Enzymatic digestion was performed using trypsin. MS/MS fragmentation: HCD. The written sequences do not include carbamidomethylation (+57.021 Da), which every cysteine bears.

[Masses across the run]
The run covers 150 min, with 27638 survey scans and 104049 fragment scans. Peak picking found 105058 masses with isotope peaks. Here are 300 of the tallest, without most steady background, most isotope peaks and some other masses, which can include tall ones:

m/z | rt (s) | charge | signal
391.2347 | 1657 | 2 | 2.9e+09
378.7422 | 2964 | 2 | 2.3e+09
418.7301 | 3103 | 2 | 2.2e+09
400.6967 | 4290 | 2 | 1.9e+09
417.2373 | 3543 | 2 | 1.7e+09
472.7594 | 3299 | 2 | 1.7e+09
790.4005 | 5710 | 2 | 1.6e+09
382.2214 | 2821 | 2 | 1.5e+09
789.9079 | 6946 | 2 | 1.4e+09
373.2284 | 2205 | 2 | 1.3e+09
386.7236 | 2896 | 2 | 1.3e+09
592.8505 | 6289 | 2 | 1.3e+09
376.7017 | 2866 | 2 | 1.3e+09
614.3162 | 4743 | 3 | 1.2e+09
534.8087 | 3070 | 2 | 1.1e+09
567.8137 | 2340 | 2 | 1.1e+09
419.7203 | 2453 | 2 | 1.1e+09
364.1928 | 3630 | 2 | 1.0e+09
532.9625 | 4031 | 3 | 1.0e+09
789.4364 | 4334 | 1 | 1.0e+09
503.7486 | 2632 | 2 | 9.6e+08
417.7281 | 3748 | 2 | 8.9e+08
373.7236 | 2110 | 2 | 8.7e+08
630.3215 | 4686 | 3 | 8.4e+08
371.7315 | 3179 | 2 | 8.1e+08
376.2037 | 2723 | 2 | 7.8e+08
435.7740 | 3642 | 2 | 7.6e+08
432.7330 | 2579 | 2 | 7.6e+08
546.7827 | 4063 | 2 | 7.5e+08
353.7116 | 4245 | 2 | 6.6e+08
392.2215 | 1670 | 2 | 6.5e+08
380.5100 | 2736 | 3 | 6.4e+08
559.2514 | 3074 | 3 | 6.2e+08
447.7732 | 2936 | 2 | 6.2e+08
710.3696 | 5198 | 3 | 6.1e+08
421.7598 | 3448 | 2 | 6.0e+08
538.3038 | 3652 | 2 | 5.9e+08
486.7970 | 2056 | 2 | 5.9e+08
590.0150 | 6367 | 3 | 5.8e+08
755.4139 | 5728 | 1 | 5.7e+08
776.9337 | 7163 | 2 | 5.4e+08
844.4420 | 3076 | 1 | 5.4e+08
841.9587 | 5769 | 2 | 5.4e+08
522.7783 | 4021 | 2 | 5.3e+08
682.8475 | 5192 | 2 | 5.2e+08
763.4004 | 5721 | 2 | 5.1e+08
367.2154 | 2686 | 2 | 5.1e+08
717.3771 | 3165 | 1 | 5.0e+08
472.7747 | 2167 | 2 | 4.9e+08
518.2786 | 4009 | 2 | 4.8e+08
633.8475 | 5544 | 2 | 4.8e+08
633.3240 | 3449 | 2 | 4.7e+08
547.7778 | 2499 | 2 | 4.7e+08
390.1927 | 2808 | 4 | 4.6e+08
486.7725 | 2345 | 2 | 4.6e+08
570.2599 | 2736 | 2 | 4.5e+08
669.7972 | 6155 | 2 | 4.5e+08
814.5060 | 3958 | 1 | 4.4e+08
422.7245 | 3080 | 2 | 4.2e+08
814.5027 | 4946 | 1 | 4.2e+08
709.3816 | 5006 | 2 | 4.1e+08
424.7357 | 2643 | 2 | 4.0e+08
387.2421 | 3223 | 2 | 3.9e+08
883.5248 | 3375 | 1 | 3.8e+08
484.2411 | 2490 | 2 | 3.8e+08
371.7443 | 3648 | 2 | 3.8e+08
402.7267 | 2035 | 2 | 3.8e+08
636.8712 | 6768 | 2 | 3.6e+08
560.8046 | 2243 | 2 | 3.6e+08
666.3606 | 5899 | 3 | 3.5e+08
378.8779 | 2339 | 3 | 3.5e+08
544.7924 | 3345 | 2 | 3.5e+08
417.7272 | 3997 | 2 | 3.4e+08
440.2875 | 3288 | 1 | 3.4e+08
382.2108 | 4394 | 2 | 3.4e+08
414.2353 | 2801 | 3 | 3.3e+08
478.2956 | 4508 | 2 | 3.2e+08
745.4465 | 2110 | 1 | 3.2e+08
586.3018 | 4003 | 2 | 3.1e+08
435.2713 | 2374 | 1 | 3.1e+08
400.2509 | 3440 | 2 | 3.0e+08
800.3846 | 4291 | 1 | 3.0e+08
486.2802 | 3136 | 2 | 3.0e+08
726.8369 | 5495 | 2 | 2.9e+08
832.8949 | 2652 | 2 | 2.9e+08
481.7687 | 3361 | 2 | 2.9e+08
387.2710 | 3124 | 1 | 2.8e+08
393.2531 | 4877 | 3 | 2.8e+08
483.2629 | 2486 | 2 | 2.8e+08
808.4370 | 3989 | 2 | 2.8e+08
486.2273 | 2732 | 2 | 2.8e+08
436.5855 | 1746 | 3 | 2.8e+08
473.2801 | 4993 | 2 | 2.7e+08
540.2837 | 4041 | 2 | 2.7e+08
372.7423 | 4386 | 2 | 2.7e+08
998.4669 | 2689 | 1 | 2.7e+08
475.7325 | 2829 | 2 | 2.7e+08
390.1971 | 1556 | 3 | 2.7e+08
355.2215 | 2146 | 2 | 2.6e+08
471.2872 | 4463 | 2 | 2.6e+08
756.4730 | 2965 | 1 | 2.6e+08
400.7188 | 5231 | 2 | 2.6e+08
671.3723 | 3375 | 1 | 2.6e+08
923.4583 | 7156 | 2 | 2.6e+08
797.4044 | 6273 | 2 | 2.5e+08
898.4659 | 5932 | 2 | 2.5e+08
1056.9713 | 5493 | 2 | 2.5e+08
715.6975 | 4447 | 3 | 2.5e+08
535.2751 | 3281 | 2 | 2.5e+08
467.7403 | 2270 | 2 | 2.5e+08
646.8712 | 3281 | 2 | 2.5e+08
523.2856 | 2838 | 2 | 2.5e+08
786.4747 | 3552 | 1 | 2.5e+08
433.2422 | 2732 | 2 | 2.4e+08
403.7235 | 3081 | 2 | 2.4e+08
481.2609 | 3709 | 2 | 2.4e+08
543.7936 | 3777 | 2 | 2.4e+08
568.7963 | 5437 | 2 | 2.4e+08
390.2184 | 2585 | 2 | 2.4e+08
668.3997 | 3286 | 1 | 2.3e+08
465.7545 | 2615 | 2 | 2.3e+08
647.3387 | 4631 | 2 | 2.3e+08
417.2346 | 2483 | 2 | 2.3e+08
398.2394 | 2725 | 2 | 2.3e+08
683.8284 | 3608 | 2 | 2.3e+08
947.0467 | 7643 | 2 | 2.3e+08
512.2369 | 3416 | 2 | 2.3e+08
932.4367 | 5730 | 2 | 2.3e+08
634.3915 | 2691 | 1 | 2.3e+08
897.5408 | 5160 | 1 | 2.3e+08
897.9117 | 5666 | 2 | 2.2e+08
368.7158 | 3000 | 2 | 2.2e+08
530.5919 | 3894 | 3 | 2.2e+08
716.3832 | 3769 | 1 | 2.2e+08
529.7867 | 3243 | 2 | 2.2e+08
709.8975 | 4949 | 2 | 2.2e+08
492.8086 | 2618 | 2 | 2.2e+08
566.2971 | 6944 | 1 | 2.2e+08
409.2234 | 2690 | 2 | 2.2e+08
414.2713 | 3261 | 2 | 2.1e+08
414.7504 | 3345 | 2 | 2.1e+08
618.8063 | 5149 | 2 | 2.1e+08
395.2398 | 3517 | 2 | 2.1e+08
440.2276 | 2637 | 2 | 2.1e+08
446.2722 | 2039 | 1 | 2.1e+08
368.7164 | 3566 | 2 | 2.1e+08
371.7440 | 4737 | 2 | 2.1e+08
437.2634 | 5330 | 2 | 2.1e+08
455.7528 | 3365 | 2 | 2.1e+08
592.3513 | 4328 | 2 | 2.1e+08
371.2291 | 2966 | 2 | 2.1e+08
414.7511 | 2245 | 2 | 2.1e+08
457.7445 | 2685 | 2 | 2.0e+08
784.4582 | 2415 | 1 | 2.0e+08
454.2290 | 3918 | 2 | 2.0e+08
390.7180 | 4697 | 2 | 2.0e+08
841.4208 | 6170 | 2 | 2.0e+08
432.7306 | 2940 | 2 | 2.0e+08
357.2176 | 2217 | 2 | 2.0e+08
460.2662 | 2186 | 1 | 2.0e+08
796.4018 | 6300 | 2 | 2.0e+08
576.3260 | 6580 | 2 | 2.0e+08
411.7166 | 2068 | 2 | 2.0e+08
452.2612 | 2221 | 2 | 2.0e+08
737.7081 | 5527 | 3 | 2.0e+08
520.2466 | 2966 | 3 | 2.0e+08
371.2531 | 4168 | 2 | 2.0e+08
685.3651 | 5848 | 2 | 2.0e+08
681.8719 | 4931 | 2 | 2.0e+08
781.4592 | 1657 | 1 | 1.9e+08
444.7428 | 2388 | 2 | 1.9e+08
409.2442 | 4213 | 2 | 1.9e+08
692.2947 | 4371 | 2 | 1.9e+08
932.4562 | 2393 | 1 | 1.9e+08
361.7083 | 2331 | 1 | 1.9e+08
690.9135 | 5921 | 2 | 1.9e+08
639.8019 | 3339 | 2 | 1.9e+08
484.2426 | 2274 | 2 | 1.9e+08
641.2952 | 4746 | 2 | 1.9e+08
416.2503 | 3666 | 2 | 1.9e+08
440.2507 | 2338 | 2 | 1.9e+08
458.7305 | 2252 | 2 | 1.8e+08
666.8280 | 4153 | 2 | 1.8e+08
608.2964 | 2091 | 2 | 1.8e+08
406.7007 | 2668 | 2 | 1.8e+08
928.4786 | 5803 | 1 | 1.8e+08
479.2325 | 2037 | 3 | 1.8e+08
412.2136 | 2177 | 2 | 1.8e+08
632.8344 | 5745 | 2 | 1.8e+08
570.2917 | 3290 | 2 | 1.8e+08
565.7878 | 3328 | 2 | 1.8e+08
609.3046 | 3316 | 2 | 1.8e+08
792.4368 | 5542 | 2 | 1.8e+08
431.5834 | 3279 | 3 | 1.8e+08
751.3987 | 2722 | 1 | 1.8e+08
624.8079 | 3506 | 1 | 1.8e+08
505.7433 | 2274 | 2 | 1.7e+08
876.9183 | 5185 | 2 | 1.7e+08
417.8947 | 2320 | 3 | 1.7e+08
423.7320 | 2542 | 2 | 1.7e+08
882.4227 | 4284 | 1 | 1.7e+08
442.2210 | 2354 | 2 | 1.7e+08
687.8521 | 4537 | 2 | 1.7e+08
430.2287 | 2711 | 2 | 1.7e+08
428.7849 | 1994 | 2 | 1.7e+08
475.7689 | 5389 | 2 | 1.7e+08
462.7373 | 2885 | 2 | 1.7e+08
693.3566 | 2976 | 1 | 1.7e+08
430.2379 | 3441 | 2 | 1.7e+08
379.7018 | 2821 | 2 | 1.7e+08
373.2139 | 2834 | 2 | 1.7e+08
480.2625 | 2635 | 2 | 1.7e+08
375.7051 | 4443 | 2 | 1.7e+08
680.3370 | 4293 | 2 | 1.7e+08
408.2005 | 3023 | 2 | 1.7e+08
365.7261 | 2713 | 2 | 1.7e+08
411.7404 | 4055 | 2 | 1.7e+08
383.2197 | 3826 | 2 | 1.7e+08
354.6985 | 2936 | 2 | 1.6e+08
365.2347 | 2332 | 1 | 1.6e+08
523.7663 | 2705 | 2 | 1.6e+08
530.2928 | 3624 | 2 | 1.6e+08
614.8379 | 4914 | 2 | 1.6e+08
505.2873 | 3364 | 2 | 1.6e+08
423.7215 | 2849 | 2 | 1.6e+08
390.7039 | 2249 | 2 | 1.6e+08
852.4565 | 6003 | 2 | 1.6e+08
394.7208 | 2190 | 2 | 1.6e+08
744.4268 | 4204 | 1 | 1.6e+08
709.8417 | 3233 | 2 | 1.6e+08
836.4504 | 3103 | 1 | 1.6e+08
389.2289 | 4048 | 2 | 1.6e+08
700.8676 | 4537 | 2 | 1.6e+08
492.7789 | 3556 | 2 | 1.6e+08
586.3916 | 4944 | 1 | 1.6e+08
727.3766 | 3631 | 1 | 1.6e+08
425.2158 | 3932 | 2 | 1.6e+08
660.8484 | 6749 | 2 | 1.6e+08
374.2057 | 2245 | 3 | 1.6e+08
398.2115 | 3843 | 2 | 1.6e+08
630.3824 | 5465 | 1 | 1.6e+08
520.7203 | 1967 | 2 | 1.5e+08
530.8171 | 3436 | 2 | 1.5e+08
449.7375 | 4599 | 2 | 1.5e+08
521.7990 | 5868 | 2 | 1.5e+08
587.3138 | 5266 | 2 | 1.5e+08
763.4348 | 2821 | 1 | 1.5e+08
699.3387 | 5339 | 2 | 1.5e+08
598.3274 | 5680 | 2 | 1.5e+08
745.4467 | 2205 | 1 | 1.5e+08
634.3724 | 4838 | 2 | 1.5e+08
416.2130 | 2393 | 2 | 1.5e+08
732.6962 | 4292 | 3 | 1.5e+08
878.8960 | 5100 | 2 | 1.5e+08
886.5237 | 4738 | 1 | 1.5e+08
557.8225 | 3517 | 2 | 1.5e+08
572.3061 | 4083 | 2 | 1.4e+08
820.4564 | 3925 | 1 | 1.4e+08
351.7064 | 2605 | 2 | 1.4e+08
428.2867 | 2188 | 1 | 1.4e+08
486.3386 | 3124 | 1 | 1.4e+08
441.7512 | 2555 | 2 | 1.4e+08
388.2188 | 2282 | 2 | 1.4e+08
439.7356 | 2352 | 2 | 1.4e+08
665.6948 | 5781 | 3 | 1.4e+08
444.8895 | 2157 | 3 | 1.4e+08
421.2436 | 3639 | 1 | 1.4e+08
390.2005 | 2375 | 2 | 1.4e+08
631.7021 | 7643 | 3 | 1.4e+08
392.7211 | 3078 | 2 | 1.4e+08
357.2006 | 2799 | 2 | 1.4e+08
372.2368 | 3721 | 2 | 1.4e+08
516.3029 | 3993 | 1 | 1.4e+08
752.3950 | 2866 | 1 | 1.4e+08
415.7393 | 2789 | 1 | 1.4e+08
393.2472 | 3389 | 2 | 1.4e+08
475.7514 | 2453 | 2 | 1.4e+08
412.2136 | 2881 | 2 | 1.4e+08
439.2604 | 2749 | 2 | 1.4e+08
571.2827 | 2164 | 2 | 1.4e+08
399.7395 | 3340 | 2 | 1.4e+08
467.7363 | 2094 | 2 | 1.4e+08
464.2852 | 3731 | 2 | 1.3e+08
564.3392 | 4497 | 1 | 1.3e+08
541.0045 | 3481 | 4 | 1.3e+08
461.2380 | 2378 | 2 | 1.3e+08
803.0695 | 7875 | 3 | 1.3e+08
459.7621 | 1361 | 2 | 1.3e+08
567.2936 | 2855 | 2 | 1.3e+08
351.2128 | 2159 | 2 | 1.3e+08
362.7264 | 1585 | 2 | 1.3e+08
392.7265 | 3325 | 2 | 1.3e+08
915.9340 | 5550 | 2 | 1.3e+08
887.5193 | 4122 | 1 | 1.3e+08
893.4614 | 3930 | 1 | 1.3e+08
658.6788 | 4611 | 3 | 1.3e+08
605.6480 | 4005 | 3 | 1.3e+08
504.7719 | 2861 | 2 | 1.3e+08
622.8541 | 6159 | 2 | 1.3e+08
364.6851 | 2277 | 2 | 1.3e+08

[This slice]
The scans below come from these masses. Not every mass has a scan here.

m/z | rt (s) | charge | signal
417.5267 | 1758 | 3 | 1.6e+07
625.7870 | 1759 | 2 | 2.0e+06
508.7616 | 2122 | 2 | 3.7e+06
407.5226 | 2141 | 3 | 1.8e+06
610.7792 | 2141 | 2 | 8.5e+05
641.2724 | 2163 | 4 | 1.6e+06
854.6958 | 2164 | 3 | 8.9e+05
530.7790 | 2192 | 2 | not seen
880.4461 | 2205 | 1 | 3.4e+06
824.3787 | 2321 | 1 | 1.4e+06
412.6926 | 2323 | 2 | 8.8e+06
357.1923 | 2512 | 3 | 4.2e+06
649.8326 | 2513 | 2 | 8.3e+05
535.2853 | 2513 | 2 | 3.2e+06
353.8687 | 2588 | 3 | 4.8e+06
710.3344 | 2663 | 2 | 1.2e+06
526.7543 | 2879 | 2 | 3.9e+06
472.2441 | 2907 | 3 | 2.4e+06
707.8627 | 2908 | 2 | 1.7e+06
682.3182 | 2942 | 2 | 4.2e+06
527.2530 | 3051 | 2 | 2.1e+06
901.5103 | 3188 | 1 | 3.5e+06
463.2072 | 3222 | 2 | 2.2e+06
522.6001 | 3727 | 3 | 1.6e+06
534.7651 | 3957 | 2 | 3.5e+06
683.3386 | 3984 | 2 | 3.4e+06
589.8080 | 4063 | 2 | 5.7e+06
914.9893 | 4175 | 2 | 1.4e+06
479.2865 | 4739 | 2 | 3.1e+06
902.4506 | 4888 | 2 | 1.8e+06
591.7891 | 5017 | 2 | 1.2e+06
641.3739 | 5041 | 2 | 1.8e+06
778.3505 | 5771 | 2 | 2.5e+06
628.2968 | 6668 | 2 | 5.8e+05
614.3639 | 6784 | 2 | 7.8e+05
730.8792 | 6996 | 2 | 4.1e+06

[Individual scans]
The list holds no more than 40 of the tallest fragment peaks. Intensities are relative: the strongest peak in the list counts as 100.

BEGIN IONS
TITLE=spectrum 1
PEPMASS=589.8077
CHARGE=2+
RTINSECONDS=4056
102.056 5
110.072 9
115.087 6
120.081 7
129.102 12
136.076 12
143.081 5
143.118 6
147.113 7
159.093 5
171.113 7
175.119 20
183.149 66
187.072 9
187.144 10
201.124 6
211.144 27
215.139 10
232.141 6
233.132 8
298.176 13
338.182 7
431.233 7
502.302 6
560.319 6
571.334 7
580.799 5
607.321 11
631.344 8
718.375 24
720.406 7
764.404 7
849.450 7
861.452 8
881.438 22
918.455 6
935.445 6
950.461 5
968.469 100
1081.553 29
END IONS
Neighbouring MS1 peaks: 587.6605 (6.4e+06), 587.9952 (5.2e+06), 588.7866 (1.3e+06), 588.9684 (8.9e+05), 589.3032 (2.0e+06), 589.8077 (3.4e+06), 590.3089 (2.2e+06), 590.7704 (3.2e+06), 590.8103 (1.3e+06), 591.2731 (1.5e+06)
Ion assignments:
y1	175.119
y4	502.302
y5	631.344
y6	718.375
y7	881.438
y8	968.469
y9	1081.553
b2	211.144
b3	298.176
y8-H2O	950.461
a2	183.149
precursor-H2O^2	580.799
LS internal	201.124
immonium E	102.056
immonium Y	136.076
Best match: PLSYSEVVER 0.99

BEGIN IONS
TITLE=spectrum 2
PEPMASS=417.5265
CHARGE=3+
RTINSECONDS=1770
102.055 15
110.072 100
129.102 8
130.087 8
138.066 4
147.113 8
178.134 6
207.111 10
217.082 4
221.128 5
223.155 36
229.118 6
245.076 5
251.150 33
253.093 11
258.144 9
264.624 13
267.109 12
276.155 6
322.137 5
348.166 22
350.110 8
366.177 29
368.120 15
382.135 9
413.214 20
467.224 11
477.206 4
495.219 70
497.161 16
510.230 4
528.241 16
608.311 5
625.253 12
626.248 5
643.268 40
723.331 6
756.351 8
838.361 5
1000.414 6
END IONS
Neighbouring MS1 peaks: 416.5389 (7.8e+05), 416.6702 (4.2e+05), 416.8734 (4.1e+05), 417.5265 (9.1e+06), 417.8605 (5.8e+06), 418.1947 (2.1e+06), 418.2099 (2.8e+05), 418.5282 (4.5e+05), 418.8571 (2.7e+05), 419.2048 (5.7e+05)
Ion assignments:
y1	147.113
y2	276.155
y3	413.214
y3^2	207.111
y4	528.241
y4^2	264.624
y5	643.268
y5^2	322.137
y6	756.351
y8	1000.414
b2	251.150
b3	366.177
b4	495.219
b6	723.331
b7	838.361
y1-H2O	129.102
y1-NH3	130.087
y2-H2O	258.144
y4-H2O	510.230
y5-H2O	625.253
b3-H2O	348.166
b4-H2O	477.206
a2	223.155
a4	467.224
DE-CO internal	217.082
ID internal	229.118
DE internal	245.076
DH internal	253.093
HE internal	267.109
DDH internal	368.120
DHE internal	382.135
DDHE internal	497.161
immonium E	102.055
immonium H	110.072
Best match: HIDELDDHEK 0.99

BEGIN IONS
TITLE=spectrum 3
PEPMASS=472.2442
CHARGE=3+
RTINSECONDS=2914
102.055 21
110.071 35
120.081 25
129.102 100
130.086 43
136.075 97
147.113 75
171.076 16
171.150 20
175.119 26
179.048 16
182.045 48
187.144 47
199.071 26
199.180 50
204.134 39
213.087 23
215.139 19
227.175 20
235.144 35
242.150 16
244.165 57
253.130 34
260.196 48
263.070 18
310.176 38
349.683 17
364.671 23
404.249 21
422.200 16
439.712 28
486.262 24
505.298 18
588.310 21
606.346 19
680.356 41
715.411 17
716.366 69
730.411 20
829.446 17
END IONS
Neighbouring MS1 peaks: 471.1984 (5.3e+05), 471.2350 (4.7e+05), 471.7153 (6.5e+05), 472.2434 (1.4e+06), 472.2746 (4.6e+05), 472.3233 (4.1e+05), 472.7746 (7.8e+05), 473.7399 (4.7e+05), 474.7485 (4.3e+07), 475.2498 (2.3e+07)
Ion assignments:
y1	147.113
y2	204.134
y4	404.249
y5	505.298
y6	606.346
y9^2	486.262
y1-H2O	129.102
y1-NH3	130.086
a1	102.055
immonium H	110.071
Best match: ENTVHEVTTSIGK 0.99

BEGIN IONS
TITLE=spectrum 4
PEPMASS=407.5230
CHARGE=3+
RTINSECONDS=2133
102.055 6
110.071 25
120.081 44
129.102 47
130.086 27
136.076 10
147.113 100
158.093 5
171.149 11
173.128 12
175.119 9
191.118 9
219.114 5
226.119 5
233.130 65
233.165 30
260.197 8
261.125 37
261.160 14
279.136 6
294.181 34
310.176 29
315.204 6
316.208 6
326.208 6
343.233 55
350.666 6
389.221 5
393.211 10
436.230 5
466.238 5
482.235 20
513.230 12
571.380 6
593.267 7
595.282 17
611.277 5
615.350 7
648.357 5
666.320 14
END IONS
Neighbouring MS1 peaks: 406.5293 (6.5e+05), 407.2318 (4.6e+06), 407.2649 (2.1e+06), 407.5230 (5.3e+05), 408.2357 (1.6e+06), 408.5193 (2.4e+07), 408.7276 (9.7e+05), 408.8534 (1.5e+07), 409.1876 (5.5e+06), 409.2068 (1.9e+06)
Ion assignments:
y1	175.119
y4	482.235
y5	611.277
b5	513.230
y1-NH3	158.093
b6-NH3	593.267
immonium E	102.055
immonium Y	136.076
Best match: N(+0.98)GKPDPEGYSR 0.85

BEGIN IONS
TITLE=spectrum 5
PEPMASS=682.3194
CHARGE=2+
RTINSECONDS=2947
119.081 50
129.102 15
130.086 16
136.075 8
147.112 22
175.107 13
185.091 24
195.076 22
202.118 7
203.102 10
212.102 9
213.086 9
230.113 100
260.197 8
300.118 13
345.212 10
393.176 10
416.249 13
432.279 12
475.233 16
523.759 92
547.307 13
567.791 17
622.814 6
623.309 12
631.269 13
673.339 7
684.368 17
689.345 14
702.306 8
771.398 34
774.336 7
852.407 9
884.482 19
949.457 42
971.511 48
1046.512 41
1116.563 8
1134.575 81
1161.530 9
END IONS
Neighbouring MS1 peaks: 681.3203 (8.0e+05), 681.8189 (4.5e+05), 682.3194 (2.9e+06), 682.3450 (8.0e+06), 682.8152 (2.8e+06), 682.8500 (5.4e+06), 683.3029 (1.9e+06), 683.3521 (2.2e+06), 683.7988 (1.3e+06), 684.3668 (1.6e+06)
Ion assignments:
y1	147.112
y3	345.212
y4	416.249
y7	689.345
y8	852.407
y9	949.457
y9^2	475.233
y10	1046.512
y10^2	523.759
y11	1161.530
b2	203.102
y1-H2O	129.102
y1-NH3	130.086
b2-H2O	185.091
b3-H2O	300.118
a2	175.107
PPYSAD internal	631.269
immonium Y	136.075
Best match: TTDPPYSADAPTK 0.99

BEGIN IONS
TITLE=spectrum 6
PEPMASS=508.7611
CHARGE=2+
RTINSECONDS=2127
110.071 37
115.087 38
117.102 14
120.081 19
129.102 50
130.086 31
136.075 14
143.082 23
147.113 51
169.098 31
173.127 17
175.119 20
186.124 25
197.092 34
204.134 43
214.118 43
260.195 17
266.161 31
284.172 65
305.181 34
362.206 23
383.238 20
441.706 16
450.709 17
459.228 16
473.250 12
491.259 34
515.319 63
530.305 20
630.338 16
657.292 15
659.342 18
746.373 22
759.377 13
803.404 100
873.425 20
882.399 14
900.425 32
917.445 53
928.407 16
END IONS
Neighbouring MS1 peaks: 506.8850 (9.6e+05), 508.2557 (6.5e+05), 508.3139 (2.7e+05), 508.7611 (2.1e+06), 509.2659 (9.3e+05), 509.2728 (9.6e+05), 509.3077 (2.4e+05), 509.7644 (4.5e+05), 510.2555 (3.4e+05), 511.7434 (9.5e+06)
Ion assignments:
y1	147.113
y2	284.172
y3	383.238
y4	530.305
y5	659.342
y6	746.373
y7	803.404
y8	917.445
y8^2	459.228
b2	214.118
y1-H2O	129.102
y1-NH3	130.086
y2-H2O	266.161
y8-NH3	900.425
y8-NH3^2	450.709
b2-NH3	197.092
a2	186.124
immonium H	110.071
immonium F	120.081
Best match: VNGSEFVHK 0.99

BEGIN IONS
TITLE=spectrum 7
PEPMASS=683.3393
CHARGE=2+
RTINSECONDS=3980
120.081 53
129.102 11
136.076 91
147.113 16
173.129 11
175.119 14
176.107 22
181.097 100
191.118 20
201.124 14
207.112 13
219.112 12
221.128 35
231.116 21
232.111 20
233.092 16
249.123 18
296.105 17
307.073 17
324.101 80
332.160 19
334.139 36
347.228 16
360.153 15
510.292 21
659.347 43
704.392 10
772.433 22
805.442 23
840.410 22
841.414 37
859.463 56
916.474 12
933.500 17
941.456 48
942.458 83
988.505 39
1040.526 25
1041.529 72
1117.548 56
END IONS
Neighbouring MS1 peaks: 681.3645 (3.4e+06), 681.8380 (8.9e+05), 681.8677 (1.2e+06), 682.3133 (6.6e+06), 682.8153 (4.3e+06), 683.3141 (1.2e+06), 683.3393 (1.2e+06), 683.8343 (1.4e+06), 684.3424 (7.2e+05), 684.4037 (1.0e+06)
Ion assignments:
y1	175.119
y5	659.347
y6	772.433
y7	859.463
y8	988.505
y9	1117.548
b2	249.123
b3-H2O	360.153
a2	221.128
immonium F	120.081
Best match: FTEESINEQIR 0.99
Likely interfering peptide: YCVTGSADYSIK (2+, m/z 682.31): y1 147.113, b2 324.101, y3 347.228, y4 510.292, y8 840.410, y9 941.456, y10 1040.526

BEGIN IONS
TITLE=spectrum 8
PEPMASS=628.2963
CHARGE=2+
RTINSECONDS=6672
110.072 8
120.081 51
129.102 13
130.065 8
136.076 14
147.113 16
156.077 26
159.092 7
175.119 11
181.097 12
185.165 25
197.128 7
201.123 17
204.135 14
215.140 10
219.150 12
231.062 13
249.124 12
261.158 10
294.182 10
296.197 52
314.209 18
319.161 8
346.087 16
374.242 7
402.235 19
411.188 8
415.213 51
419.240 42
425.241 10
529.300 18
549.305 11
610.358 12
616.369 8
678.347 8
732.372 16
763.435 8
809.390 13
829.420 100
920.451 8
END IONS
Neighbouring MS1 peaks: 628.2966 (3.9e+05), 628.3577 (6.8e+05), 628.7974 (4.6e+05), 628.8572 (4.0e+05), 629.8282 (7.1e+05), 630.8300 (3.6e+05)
Ion assignments:
y1	147.113
y2	261.158
y3	374.242
y5	616.369
y6	763.435
b2	231.062
b3	346.087
y1-H2O	129.102
immonium F	120.081
Best match: DDDFFIELNK 0.99

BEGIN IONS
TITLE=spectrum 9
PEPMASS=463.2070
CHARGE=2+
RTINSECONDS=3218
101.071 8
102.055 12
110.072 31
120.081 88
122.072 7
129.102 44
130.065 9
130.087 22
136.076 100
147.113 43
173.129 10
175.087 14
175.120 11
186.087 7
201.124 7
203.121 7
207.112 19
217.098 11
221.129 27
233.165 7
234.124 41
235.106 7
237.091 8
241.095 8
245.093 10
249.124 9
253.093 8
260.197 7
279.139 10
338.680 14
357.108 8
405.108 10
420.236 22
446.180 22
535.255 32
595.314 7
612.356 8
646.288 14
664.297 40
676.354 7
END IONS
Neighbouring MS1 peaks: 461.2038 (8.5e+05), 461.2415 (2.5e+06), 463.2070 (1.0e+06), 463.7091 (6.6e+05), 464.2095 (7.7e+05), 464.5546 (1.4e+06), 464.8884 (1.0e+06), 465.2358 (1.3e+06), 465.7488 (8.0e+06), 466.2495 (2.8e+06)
Ion assignments:
y1	147.113
y2	260.197
y4	535.255
y5	664.297
y1-H2O	129.102
y1-NH3	130.087
y5-H2O	646.288
b2-NH3	245.093
a2	234.124
EDC internal	405.108
immonium E	102.055
immonium F	120.081
Best match: NFEDCIK 0.98

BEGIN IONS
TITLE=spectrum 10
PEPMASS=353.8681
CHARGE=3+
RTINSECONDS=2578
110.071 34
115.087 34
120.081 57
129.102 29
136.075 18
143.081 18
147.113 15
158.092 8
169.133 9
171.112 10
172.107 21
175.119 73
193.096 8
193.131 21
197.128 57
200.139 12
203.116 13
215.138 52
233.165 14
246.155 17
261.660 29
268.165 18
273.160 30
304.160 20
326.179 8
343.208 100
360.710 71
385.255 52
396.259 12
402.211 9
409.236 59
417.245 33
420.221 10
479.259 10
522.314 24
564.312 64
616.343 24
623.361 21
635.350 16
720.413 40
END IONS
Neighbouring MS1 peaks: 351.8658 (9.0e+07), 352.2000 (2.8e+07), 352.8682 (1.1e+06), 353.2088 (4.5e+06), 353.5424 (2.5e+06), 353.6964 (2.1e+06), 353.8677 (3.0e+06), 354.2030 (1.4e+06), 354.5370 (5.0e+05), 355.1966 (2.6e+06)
Ion assignments:
y1	175.119
y3	385.255
y3^2	193.131
y4	522.314
y4^2	261.660
y5	623.361
y6	720.413
y6^2	360.710
y7^2	409.236
y7^3	273.160
y1-NH3	158.092
a2	215.138
immonium H	110.071
Best match: ELPPTHPIR 0.99

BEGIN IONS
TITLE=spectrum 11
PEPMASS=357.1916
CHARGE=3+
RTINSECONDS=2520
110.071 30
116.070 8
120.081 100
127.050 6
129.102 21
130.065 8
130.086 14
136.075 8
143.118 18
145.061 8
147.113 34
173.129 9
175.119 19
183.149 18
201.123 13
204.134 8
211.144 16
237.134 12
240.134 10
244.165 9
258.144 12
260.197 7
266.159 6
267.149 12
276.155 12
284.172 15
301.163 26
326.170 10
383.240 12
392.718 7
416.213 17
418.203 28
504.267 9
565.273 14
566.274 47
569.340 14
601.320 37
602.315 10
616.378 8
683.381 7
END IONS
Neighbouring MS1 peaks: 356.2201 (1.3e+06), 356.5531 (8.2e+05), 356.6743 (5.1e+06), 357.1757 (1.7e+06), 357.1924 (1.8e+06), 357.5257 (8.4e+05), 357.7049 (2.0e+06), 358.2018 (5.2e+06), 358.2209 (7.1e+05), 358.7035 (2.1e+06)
Ion assignments:
y1	147.113
y2	284.172
y3	383.240
y5	569.340
y6	683.381
y7^2	392.718
y1-H2O	129.102
y1-NH3	130.086
y2-H2O	266.159
a2	145.061
a3	258.144
LTNS internal	416.213
immonium H	110.071
Best match: DGLTNSVVHK 0.99

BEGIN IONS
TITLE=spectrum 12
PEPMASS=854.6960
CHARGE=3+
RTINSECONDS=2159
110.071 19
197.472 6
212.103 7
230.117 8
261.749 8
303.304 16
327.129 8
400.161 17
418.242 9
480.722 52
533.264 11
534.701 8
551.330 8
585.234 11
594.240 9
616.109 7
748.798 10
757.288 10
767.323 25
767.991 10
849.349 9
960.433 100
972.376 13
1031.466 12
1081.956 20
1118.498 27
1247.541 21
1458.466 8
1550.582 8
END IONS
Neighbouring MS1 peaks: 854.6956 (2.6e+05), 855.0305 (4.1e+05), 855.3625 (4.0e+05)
Ion assignments:
y3	418.242
y4	533.264
y8	960.433
y8^2	480.722
y9	1031.466
y10	1118.498
y11	1247.541
y19^2	1081.956
y20^3	767.323
b3	400.161
b6	757.288
b8	972.376
b10^2	594.240
b9-H2O^2	534.701
b10-H2O^2	585.234
PN internal	212.103
immonium H	110.071
Best match: DFHNENTNNTQESAPNTDDRDK 0.90

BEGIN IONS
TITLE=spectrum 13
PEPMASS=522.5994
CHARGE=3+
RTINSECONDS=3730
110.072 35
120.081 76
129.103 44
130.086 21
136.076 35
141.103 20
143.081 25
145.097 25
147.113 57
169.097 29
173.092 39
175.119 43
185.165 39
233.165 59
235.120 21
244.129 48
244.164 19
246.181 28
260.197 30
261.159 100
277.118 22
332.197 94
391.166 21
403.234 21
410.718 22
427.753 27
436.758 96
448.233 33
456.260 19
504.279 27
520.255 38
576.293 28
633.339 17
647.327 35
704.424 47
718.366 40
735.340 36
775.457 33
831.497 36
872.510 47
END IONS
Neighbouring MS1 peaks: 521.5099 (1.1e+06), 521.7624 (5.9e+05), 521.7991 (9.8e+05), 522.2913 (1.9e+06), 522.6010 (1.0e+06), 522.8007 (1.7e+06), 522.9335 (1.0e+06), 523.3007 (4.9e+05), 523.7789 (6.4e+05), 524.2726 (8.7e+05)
Ion assignments:
y1	175.119
y3	448.233
y4	576.293
y5	647.327
y6	718.366
b7	735.340
immonium H	110.072
Best match: SGLPHNEIAAQICR 0.90

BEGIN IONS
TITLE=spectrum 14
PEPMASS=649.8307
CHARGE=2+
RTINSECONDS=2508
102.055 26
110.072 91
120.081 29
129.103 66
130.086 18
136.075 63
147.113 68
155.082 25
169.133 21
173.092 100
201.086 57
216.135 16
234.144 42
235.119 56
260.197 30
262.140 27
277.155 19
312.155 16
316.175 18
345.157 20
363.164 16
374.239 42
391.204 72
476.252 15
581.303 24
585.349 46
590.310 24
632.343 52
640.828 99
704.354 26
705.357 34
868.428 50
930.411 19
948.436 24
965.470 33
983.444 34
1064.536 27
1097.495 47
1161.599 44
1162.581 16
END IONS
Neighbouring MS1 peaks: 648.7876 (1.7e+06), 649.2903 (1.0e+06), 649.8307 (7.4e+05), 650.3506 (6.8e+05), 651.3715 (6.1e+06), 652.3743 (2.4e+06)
Ion assignments:
y1	147.113
y2	234.144
y9	965.470
y10	1064.536
y11	1161.599
y11^2	581.303
b2	235.119
y1-H2O	129.103
y1-NH3	130.086
y2-H2O	216.135
b3-H2O	316.175
b9-H2O	948.436
precursor-H2O^2	640.828
PVD internal	312.155
immonium E	102.055
immonium H	110.072
Best match: HPVDITESSVSK 0.90

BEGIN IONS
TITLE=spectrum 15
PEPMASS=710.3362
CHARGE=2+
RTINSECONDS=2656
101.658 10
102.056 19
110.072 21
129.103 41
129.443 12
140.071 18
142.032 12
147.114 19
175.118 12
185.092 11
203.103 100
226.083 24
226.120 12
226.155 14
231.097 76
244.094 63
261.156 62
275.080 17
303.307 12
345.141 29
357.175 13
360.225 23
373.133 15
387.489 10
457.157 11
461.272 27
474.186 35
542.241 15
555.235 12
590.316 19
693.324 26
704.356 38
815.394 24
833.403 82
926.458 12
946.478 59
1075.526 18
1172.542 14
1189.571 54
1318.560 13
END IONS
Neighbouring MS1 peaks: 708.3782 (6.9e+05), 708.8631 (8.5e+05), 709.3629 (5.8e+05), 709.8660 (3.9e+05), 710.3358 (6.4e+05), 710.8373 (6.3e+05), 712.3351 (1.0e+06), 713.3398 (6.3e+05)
Ion assignments:
y1	147.114
y2	261.156
y3	360.225
y4	461.272
y5	590.316
y6	704.356
y7	833.403
y8	946.478
y9	1075.526
y10	1189.571
b2	231.097
b3	345.141
b4	474.186
y1-H2O	129.103
y7-H2O	815.394
y10-NH3	1172.542
b4-NH3	457.157
a2	203.103
EN-H2O internal	226.083
EN internal	244.094
NEI internal	357.175
ENE internal	373.133
immonium E	102.056
Best match: TENEIENETVNK 0.99

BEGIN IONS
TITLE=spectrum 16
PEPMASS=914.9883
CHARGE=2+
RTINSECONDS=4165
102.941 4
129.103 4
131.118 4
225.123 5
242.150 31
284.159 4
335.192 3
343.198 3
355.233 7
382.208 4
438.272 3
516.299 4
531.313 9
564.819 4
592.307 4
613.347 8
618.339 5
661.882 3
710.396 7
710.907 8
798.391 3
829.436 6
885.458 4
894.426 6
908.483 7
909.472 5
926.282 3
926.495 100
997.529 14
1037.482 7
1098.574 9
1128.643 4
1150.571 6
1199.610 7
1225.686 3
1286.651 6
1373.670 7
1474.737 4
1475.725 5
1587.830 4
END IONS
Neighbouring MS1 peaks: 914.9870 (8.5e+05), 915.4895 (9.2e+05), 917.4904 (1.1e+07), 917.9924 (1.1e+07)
Ion assignments:
y3	335.192
y5	531.313
y6	618.339
y8	829.436
y9	926.495
y10	997.529
y11	1098.574
y12	1199.610
y13	1286.651
y14	1373.670
y15	1474.737
y16	1587.830
b2	242.150
b3	355.233
y1-H2O	129.103
y9-H2O	908.483
y9-NH3	909.472
b2-NH3	225.123
b4-H2O	438.272
b9-H2O	885.458
SPV internal	284.159
QLT internal	343.198
PPNSPV internal	592.307
Best match: LQLTSSTTAPPNSPVTSK 0.99

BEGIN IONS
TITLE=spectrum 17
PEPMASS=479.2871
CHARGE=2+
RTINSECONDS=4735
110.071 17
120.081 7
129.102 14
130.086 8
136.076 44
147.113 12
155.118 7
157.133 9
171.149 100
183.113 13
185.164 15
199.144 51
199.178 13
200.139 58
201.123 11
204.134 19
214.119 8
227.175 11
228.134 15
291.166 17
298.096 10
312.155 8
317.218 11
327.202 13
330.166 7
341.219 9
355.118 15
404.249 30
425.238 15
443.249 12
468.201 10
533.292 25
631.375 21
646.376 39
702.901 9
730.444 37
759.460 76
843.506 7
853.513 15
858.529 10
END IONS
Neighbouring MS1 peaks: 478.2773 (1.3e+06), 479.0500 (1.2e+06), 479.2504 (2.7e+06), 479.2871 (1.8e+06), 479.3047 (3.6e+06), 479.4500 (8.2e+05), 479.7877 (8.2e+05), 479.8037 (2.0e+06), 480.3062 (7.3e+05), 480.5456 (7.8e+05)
Ion assignments:
y1	147.113
y3	291.166
y4	404.249
y6	631.375
y7	730.444
b2	228.134
b3	327.202
y1-H2O	129.102
y1-NH3	130.086
a2	200.139
NLI internal	341.219
Best match: NLVNLIGSK 0.90

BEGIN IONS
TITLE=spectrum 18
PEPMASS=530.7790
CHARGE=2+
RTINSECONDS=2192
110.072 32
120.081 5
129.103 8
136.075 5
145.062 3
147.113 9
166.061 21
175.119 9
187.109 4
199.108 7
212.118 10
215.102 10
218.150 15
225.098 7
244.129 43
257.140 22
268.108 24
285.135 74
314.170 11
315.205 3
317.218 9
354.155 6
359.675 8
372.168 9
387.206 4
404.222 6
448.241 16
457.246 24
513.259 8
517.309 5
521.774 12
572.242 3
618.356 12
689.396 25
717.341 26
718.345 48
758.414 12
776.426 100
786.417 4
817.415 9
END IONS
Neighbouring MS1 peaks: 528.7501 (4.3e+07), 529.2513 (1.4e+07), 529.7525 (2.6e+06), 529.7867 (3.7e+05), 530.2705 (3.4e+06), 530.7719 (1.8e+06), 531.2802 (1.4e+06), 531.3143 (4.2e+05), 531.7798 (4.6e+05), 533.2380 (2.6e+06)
Ion assignments:
y1	175.119
y4	404.222
y5	517.309
y6	618.356
y7	689.396
y8	776.426
y9^2	457.246
b2	285.135
b3	372.168
y8-H2O	758.414
y9-H2O^2	448.241
b3-H2O	354.155
a2	257.140
precursor-H2O^2	521.774
HS internal	225.098
immonium H	110.072
immonium F	120.081
Best match: FHSATLTAGR 0.99

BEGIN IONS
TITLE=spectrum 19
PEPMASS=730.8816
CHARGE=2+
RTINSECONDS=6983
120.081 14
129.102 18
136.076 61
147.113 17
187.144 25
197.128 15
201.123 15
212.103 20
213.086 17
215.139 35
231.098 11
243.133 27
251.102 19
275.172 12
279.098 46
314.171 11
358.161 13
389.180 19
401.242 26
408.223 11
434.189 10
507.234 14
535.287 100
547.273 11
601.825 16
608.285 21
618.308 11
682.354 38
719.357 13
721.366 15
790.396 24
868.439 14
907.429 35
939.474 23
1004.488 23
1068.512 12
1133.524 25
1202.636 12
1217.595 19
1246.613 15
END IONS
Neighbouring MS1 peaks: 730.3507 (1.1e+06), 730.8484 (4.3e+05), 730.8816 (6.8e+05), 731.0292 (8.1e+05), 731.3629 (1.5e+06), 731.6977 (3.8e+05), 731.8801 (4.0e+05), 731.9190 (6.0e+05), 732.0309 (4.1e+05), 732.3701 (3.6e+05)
Ion assignments:
y1	147.113
y4	434.189
y5	547.273
y6	618.308
y7	719.357
y8	790.396
y10	1004.488
y11	1133.524
y12	1246.613
b2	215.139
y1-H2O	129.102
b2-H2O	197.128
a2	187.144
LED internal	358.161
Best match: ITLEDVATALGDDK 0.99
Likely interfering peptide: YDLEAWFPYQK (2+, m/z 730.35): y2 275.172, b2 279.098, y4 535.287, y5 682.354, y6 868.439, y7 939.474, y8 1068.512

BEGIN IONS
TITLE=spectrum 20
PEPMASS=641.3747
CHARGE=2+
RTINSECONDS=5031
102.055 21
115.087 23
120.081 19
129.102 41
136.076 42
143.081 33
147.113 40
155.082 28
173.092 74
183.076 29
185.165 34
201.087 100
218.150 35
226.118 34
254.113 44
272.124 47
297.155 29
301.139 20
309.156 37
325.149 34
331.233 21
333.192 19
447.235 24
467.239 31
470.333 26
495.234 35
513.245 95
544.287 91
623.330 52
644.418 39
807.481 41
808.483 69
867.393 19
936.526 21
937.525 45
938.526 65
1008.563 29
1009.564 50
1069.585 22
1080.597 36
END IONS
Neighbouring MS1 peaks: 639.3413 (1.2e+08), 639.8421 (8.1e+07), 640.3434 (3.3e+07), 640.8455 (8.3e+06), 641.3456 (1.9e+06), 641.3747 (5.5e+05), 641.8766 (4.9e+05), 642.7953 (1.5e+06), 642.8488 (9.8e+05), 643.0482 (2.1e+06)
Ion assignments:
y1	147.113
y4	470.333
y9	1069.585
y1-H2O	129.102
y8-H2O	937.525
y8-NH3	938.526
a2	185.165
immonium E	102.055
Best match: LVNDEIQPILK 0.90

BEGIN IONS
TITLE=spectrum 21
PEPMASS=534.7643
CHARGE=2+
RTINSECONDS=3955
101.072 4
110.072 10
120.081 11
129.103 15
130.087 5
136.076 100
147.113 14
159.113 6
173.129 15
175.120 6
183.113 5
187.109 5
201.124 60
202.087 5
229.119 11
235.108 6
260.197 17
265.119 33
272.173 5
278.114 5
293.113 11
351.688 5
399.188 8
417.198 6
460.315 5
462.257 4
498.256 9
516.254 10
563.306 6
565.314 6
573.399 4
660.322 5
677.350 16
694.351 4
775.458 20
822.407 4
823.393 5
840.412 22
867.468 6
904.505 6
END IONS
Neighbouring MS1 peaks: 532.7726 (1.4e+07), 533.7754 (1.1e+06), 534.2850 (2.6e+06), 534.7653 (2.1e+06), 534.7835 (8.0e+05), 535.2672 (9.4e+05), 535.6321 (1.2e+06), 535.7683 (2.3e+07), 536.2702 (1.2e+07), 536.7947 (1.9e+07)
Ion assignments:
y1	147.113
y2	260.197
y4	462.257
y5	563.306
y6	677.350
y7	840.412
b2	229.119
y1-H2O	129.103
y1-NH3	130.087
y6-NH3	660.322
y7-H2O	822.407
y7-NH3	823.393
a2	201.124
YN internal	278.114
TSDL internal	417.198
immonium Y	136.076
Best match: DLYNTSDLK 0.99
Likely interfering peptide: YESDITVIK (2+, m/z 534.28): b2 293.113, y4 460.315, y5 573.399, y7 775.458, y8 904.505

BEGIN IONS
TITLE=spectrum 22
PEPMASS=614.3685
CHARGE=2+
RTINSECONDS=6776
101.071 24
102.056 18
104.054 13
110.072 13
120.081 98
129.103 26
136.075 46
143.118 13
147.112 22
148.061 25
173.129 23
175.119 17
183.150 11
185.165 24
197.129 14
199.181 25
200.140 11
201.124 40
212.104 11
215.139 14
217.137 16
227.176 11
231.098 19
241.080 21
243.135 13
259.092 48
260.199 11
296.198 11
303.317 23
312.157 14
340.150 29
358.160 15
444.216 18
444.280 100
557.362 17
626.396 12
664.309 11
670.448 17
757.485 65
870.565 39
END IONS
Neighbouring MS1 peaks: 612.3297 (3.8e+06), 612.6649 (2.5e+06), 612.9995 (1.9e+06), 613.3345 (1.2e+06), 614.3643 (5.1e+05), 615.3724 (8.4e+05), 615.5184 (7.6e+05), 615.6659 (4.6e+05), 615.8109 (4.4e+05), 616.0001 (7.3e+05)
Ion assignments:
y1	147.112
y2	260.199
y4	444.280
y5	557.362
y6	670.448
y7	757.485
y8	870.565
b2	259.092
b3	358.160
y1-H2O	129.103
b2-H2O	241.080
b3-H2O	340.150
a1	102.056
a2	231.098
LS-CO internal	173.129
LL-CO internal	199.181
LS internal	201.124
LL internal	227.176
Best match: EEVLSLLPSLK 0.90

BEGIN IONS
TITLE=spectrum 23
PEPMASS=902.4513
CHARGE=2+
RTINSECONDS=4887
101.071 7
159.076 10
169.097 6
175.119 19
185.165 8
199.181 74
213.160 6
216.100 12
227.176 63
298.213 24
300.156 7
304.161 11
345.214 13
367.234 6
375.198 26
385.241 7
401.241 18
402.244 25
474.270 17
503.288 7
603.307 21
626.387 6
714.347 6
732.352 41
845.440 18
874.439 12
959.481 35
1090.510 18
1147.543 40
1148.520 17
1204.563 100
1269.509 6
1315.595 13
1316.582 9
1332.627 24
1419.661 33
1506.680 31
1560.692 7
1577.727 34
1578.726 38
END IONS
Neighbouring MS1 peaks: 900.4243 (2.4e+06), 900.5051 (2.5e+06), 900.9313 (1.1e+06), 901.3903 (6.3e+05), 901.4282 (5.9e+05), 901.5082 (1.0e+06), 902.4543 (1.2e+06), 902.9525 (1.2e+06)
Ion assignments:
y1	175.119
y2	304.161
y3	375.198
y4	474.270
y5	603.307
y6	732.352
y7	845.440
y8	959.481
y9	1090.510
y10	1147.543
y11	1204.563
y12	1332.627
y13	1419.661
y14	1506.680
y15	1577.727
b2	227.176
b3	298.213
b4	385.241
y6-H2O	714.347
y12-NH3	1315.595
y15-NH3	1560.692
b4-H2O	367.234
a2	199.181
AS internal	159.076
SQ internal	216.100
EVA internal	300.156
immonium Q	101.071
y15 isotope	1578.726
Best match: IIASSQGGMNIEEVAER 0.99

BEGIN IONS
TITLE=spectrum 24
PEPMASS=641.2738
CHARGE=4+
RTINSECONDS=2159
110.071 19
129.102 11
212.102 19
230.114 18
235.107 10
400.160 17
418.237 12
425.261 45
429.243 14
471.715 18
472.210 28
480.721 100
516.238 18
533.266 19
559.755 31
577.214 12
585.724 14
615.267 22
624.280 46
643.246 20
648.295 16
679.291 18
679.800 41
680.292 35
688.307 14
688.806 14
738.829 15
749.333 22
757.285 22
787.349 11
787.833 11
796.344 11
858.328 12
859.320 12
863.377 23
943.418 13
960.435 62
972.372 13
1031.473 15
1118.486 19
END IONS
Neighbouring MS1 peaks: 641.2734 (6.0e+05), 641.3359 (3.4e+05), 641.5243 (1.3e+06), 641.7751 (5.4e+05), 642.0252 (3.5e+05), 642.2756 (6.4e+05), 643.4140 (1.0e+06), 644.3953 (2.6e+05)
Same neutral mass as scan 12, at another charge and at about the same time. Recurring here: that scan's b6, b8, y3, y4, y8, y8^2, y9 and y10.
Ion assignments:
y3	418.237
y4	533.266
y5	648.295
y6	749.333
y7	863.377
y8	960.435
y8^2	480.721
y9	1031.473
y9^2	516.238
y10	1118.486
y10^2	559.755
y11^2	624.280
y12^2	688.307
y13^2	738.829
b3	400.160
b5	643.246
b6	757.285
b7	858.328
b8	972.372
y1-H2O	129.102
y8-NH3	943.418
y8-H2O^2	471.715
y8-NH3^2	472.210
y11-H2O^2	615.267
y12-H2O^2	679.291
y12-NH3^2	679.800
y14-NH3^2	787.349
b10-NH3^2	585.724
a2	235.107
PN internal	212.102
TQ internal	230.114
immonium H	110.071
y12^2 isotope	688.806
Best match: DFHNENTNNTQESAPNTDDRDK 0.99

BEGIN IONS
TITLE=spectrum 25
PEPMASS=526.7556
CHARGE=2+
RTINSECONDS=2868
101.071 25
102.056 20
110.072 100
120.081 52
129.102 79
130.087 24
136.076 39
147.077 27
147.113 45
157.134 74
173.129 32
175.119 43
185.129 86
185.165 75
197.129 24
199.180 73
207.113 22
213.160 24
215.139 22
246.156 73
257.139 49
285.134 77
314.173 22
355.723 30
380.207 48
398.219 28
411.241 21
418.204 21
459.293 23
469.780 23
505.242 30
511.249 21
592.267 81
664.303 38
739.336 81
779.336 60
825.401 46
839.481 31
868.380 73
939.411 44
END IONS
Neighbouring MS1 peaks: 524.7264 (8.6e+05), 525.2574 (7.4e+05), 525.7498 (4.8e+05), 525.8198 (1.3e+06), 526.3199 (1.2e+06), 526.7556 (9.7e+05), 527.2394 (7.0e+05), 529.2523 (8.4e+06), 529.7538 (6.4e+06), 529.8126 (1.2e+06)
Ion assignments:
y1	175.119
y2	246.156
y4	418.204
y5	505.242
y6	592.267
y7	739.336
y8	868.380
y9	939.411
b2	185.129
b3	314.173
a2	157.134
immonium E	102.056
immonium F	120.081
Best match: LAEFSSGDAR 0.99

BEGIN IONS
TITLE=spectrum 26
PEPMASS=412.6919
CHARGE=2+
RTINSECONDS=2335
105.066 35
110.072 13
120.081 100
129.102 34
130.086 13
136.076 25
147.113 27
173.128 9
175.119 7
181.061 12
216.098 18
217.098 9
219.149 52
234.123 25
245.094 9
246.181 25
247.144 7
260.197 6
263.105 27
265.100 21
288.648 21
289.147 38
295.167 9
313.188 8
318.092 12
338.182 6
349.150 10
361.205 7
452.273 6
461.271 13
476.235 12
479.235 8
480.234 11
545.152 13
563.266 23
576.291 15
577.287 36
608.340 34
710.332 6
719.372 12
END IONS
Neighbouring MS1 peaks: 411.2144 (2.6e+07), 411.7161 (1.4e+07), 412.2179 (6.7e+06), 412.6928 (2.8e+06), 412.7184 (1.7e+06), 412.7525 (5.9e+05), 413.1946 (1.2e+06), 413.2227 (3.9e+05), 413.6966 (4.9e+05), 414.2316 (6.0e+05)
Ion assignments:
y1	147.113
y2	246.181
y3	361.205
y4	476.235
y5	563.266
y6	710.332
b3	349.150
y1-H2O	129.102
y1-NH3	130.086
b2-NH3	245.094
a2	234.123
SDD internal	318.092
immonium F	120.081
Best match: NFSDDVK 0.99

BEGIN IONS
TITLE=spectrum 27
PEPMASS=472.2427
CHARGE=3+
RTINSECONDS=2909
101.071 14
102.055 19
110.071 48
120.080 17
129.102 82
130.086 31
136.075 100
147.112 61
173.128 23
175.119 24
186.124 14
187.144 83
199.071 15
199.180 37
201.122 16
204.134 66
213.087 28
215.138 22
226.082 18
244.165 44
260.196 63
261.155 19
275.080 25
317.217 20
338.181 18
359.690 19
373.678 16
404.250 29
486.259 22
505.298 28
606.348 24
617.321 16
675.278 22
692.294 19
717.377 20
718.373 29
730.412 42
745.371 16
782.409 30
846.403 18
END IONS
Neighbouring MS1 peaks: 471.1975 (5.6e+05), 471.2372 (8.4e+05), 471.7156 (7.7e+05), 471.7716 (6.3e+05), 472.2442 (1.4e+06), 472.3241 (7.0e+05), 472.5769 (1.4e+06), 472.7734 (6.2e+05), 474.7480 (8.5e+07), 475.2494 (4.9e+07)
Same precursor as scan 3 and at about the same time. Shared peaks include scan 3's y1, y2, y4, y5, y6 and y9^2.
Ion assignments:
y1	147.112
y2	204.134
y3	317.217
y4	404.250
y5	505.298
y6	606.348
y9^2	486.259
y1-H2O	129.102
y1-NH3	130.086
y2-H2O	186.124
b2-H2O	226.082
b6-H2O	692.294
a1	102.055
TVH internal	338.181
immonium H	110.071
Best match: ENTVHEVTTSIGK 0.99

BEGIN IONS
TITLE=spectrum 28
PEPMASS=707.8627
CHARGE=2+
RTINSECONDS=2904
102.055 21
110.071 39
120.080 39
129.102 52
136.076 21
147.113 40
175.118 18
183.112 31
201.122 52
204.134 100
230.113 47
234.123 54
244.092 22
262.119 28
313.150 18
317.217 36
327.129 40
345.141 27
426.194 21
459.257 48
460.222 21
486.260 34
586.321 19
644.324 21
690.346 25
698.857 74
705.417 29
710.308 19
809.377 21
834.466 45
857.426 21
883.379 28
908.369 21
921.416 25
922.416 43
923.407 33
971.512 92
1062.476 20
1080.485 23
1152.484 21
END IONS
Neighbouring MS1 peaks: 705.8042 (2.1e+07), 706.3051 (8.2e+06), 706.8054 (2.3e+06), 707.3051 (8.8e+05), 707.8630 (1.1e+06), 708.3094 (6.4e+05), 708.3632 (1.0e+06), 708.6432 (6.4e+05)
The same neutral mass as scan 3, in a different charge state and at about the same time. Shared peaks include that scan's y1, y2 and y9^2.
Ion assignments:
y1	147.113
y2	204.134
y3	317.217
y7	705.417
y9	971.512
y9^2	486.260
y11^2	586.321
b2	244.092
b3	345.141
b6	710.308
b7	809.377
y1-H2O	129.102
b3-H2O	327.129
b4-H2O	426.194
b10-H2O	1080.485
a1	102.055
precursor-H2O^2	698.857
TV-H2O internal	183.112
TV internal	201.122
immonium H	110.071
Best match: ENTVHEVTTSIGK 0.99

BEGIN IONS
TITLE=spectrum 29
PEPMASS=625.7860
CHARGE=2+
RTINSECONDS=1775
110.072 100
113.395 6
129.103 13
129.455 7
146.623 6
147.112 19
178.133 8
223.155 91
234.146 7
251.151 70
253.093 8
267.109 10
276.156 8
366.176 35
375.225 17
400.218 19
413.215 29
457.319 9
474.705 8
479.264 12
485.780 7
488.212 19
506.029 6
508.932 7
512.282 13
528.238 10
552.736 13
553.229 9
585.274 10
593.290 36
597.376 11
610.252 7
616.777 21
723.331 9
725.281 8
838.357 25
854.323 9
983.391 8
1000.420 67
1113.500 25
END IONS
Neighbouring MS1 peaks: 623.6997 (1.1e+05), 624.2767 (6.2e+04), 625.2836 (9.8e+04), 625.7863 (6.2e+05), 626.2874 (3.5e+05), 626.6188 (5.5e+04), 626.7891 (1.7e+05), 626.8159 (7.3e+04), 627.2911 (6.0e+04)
The same neutral mass as scan 2, at another charge and at about the same time. The peaks in common include that scan's b3, b6, b7, y1, y2, y3, y4 and y8.
Ion assignments:
y1	147.112
y2	276.156
y3	413.215
y4	528.238
y8	1000.420
y9	1113.500
b2	251.151
b3	366.176
b6	723.331
b7	838.357
b8^2	488.212
b9^2	552.736
y1-H2O	129.103
y8-NH3	983.391
a2	223.155
precursor-H2O^2	616.777
DH internal	253.093
HE internal	267.109
immonium H	110.072
Best match: HIDELDDHEK 0.99

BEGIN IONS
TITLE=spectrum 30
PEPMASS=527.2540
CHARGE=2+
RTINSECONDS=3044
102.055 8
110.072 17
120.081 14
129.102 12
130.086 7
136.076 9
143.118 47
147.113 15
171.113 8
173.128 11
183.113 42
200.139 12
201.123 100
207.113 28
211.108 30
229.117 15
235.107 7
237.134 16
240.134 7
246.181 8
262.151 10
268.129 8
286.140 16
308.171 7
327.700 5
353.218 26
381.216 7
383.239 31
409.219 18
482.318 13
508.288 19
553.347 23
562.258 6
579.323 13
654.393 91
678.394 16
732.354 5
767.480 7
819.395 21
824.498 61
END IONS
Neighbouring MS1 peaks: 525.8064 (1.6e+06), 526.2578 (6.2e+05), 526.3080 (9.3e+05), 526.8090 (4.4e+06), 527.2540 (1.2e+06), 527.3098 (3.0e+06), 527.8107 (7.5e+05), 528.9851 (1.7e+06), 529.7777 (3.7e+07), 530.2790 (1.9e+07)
Ion assignments:
y2	262.151
y5	562.258
y8	819.395
b2	235.107
a2	207.113
immonium F	120.081
Best match: SFSGLNADSR 0.70

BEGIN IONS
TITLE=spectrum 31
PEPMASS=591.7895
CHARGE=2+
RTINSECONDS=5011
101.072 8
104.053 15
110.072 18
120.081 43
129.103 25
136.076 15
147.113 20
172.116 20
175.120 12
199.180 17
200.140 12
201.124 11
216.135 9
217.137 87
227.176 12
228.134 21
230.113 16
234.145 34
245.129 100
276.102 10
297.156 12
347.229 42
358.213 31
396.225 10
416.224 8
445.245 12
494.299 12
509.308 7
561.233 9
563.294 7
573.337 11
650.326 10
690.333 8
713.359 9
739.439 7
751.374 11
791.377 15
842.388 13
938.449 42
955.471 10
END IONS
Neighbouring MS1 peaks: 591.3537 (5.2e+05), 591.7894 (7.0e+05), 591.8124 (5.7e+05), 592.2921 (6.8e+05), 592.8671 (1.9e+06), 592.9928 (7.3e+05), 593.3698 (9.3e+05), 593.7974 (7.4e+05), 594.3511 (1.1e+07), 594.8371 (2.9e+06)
Ion assignments:
y1	147.113
y6	690.333
y7	791.377
y8	938.449
b2	245.129
y1-H2O	129.103
y2-H2O	200.140
y2-NH3	201.124
a2	217.137
immonium M	104.053
immonium F	120.081
Best match: MIFTDDELAK 0.90

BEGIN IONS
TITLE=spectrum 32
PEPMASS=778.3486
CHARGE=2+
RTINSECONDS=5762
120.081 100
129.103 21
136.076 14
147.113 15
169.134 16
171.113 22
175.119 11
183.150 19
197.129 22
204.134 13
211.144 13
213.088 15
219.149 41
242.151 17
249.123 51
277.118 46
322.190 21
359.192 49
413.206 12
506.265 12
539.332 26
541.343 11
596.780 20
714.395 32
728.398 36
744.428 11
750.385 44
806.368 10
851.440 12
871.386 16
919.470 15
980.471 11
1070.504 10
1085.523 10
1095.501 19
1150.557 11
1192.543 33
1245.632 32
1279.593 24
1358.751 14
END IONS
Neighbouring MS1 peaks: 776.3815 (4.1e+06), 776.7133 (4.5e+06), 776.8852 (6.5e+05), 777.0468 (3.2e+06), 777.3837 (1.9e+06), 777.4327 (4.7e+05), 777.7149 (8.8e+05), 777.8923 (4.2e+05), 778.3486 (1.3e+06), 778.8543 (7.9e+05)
Ion assignments:
y1	147.113
y3	359.192
y4	506.265
y6	750.385
y7	851.440
y8	980.471
y9	1095.501
y10	1192.543
y10^2	596.780
y11	1279.593
b2	277.118
y1-H2O	129.103
a2	249.123
PD internal	213.088
immonium F	120.081
Best match: FESPDETPFFPDK 0.99

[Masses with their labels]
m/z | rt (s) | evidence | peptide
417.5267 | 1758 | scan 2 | HIDELDDHEK
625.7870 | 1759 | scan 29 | HIDELDDHEK
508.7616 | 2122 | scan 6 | VNGSEFVHK
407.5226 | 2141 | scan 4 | N(+0.98)GKPDPEGYSR
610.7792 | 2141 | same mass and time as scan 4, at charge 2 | N(+0.98)GKPDPEGYSR
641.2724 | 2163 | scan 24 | DFHNENTNNTQESAPNTDDRDK
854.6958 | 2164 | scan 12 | DFHNENTNNTQESAPNTDDRDK
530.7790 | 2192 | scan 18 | FHSATLTAGR
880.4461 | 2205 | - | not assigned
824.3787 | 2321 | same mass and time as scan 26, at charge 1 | NFSDDVK
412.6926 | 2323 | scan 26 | NFSDDVK
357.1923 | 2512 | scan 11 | DGLTNSVVHK
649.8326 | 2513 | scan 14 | HPVDITESSVSK
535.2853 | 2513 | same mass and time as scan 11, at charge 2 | DGLTNSVVHK
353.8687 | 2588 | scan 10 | ELPPTHPIR
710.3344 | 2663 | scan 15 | TENEIENETVNK
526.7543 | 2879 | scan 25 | LAEFSSGDAR
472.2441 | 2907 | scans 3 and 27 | ENTVHEVTTSIGK
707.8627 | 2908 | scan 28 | ENTVHEVTTSIGK
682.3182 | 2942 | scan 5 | TTDPPYSADAPTK
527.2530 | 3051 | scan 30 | SFSGLNADSR (uncertain)
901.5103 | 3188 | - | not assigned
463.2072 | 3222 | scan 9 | NFEDCIK
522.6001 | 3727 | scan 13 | SGLPHNEIAAQICR
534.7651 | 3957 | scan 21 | DLYNTSDLK
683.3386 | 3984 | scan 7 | FTEESINEQIR
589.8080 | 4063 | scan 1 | PLSYSEVVER
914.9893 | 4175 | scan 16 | LQLTSSTTAPPNSPVTSK
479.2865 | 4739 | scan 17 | NLVNLIGSK
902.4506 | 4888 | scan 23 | IIASSQGGMNIEEVAER
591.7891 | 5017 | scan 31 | MIFTDDELAK
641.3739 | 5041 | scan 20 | LVNDEIQPILK
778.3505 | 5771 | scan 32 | FESPDETPFFPDK
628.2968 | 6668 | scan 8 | DDDFFIELNK
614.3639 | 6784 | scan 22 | EEVLSLLPSLK
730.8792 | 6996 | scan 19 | ITLEDVATALGDDK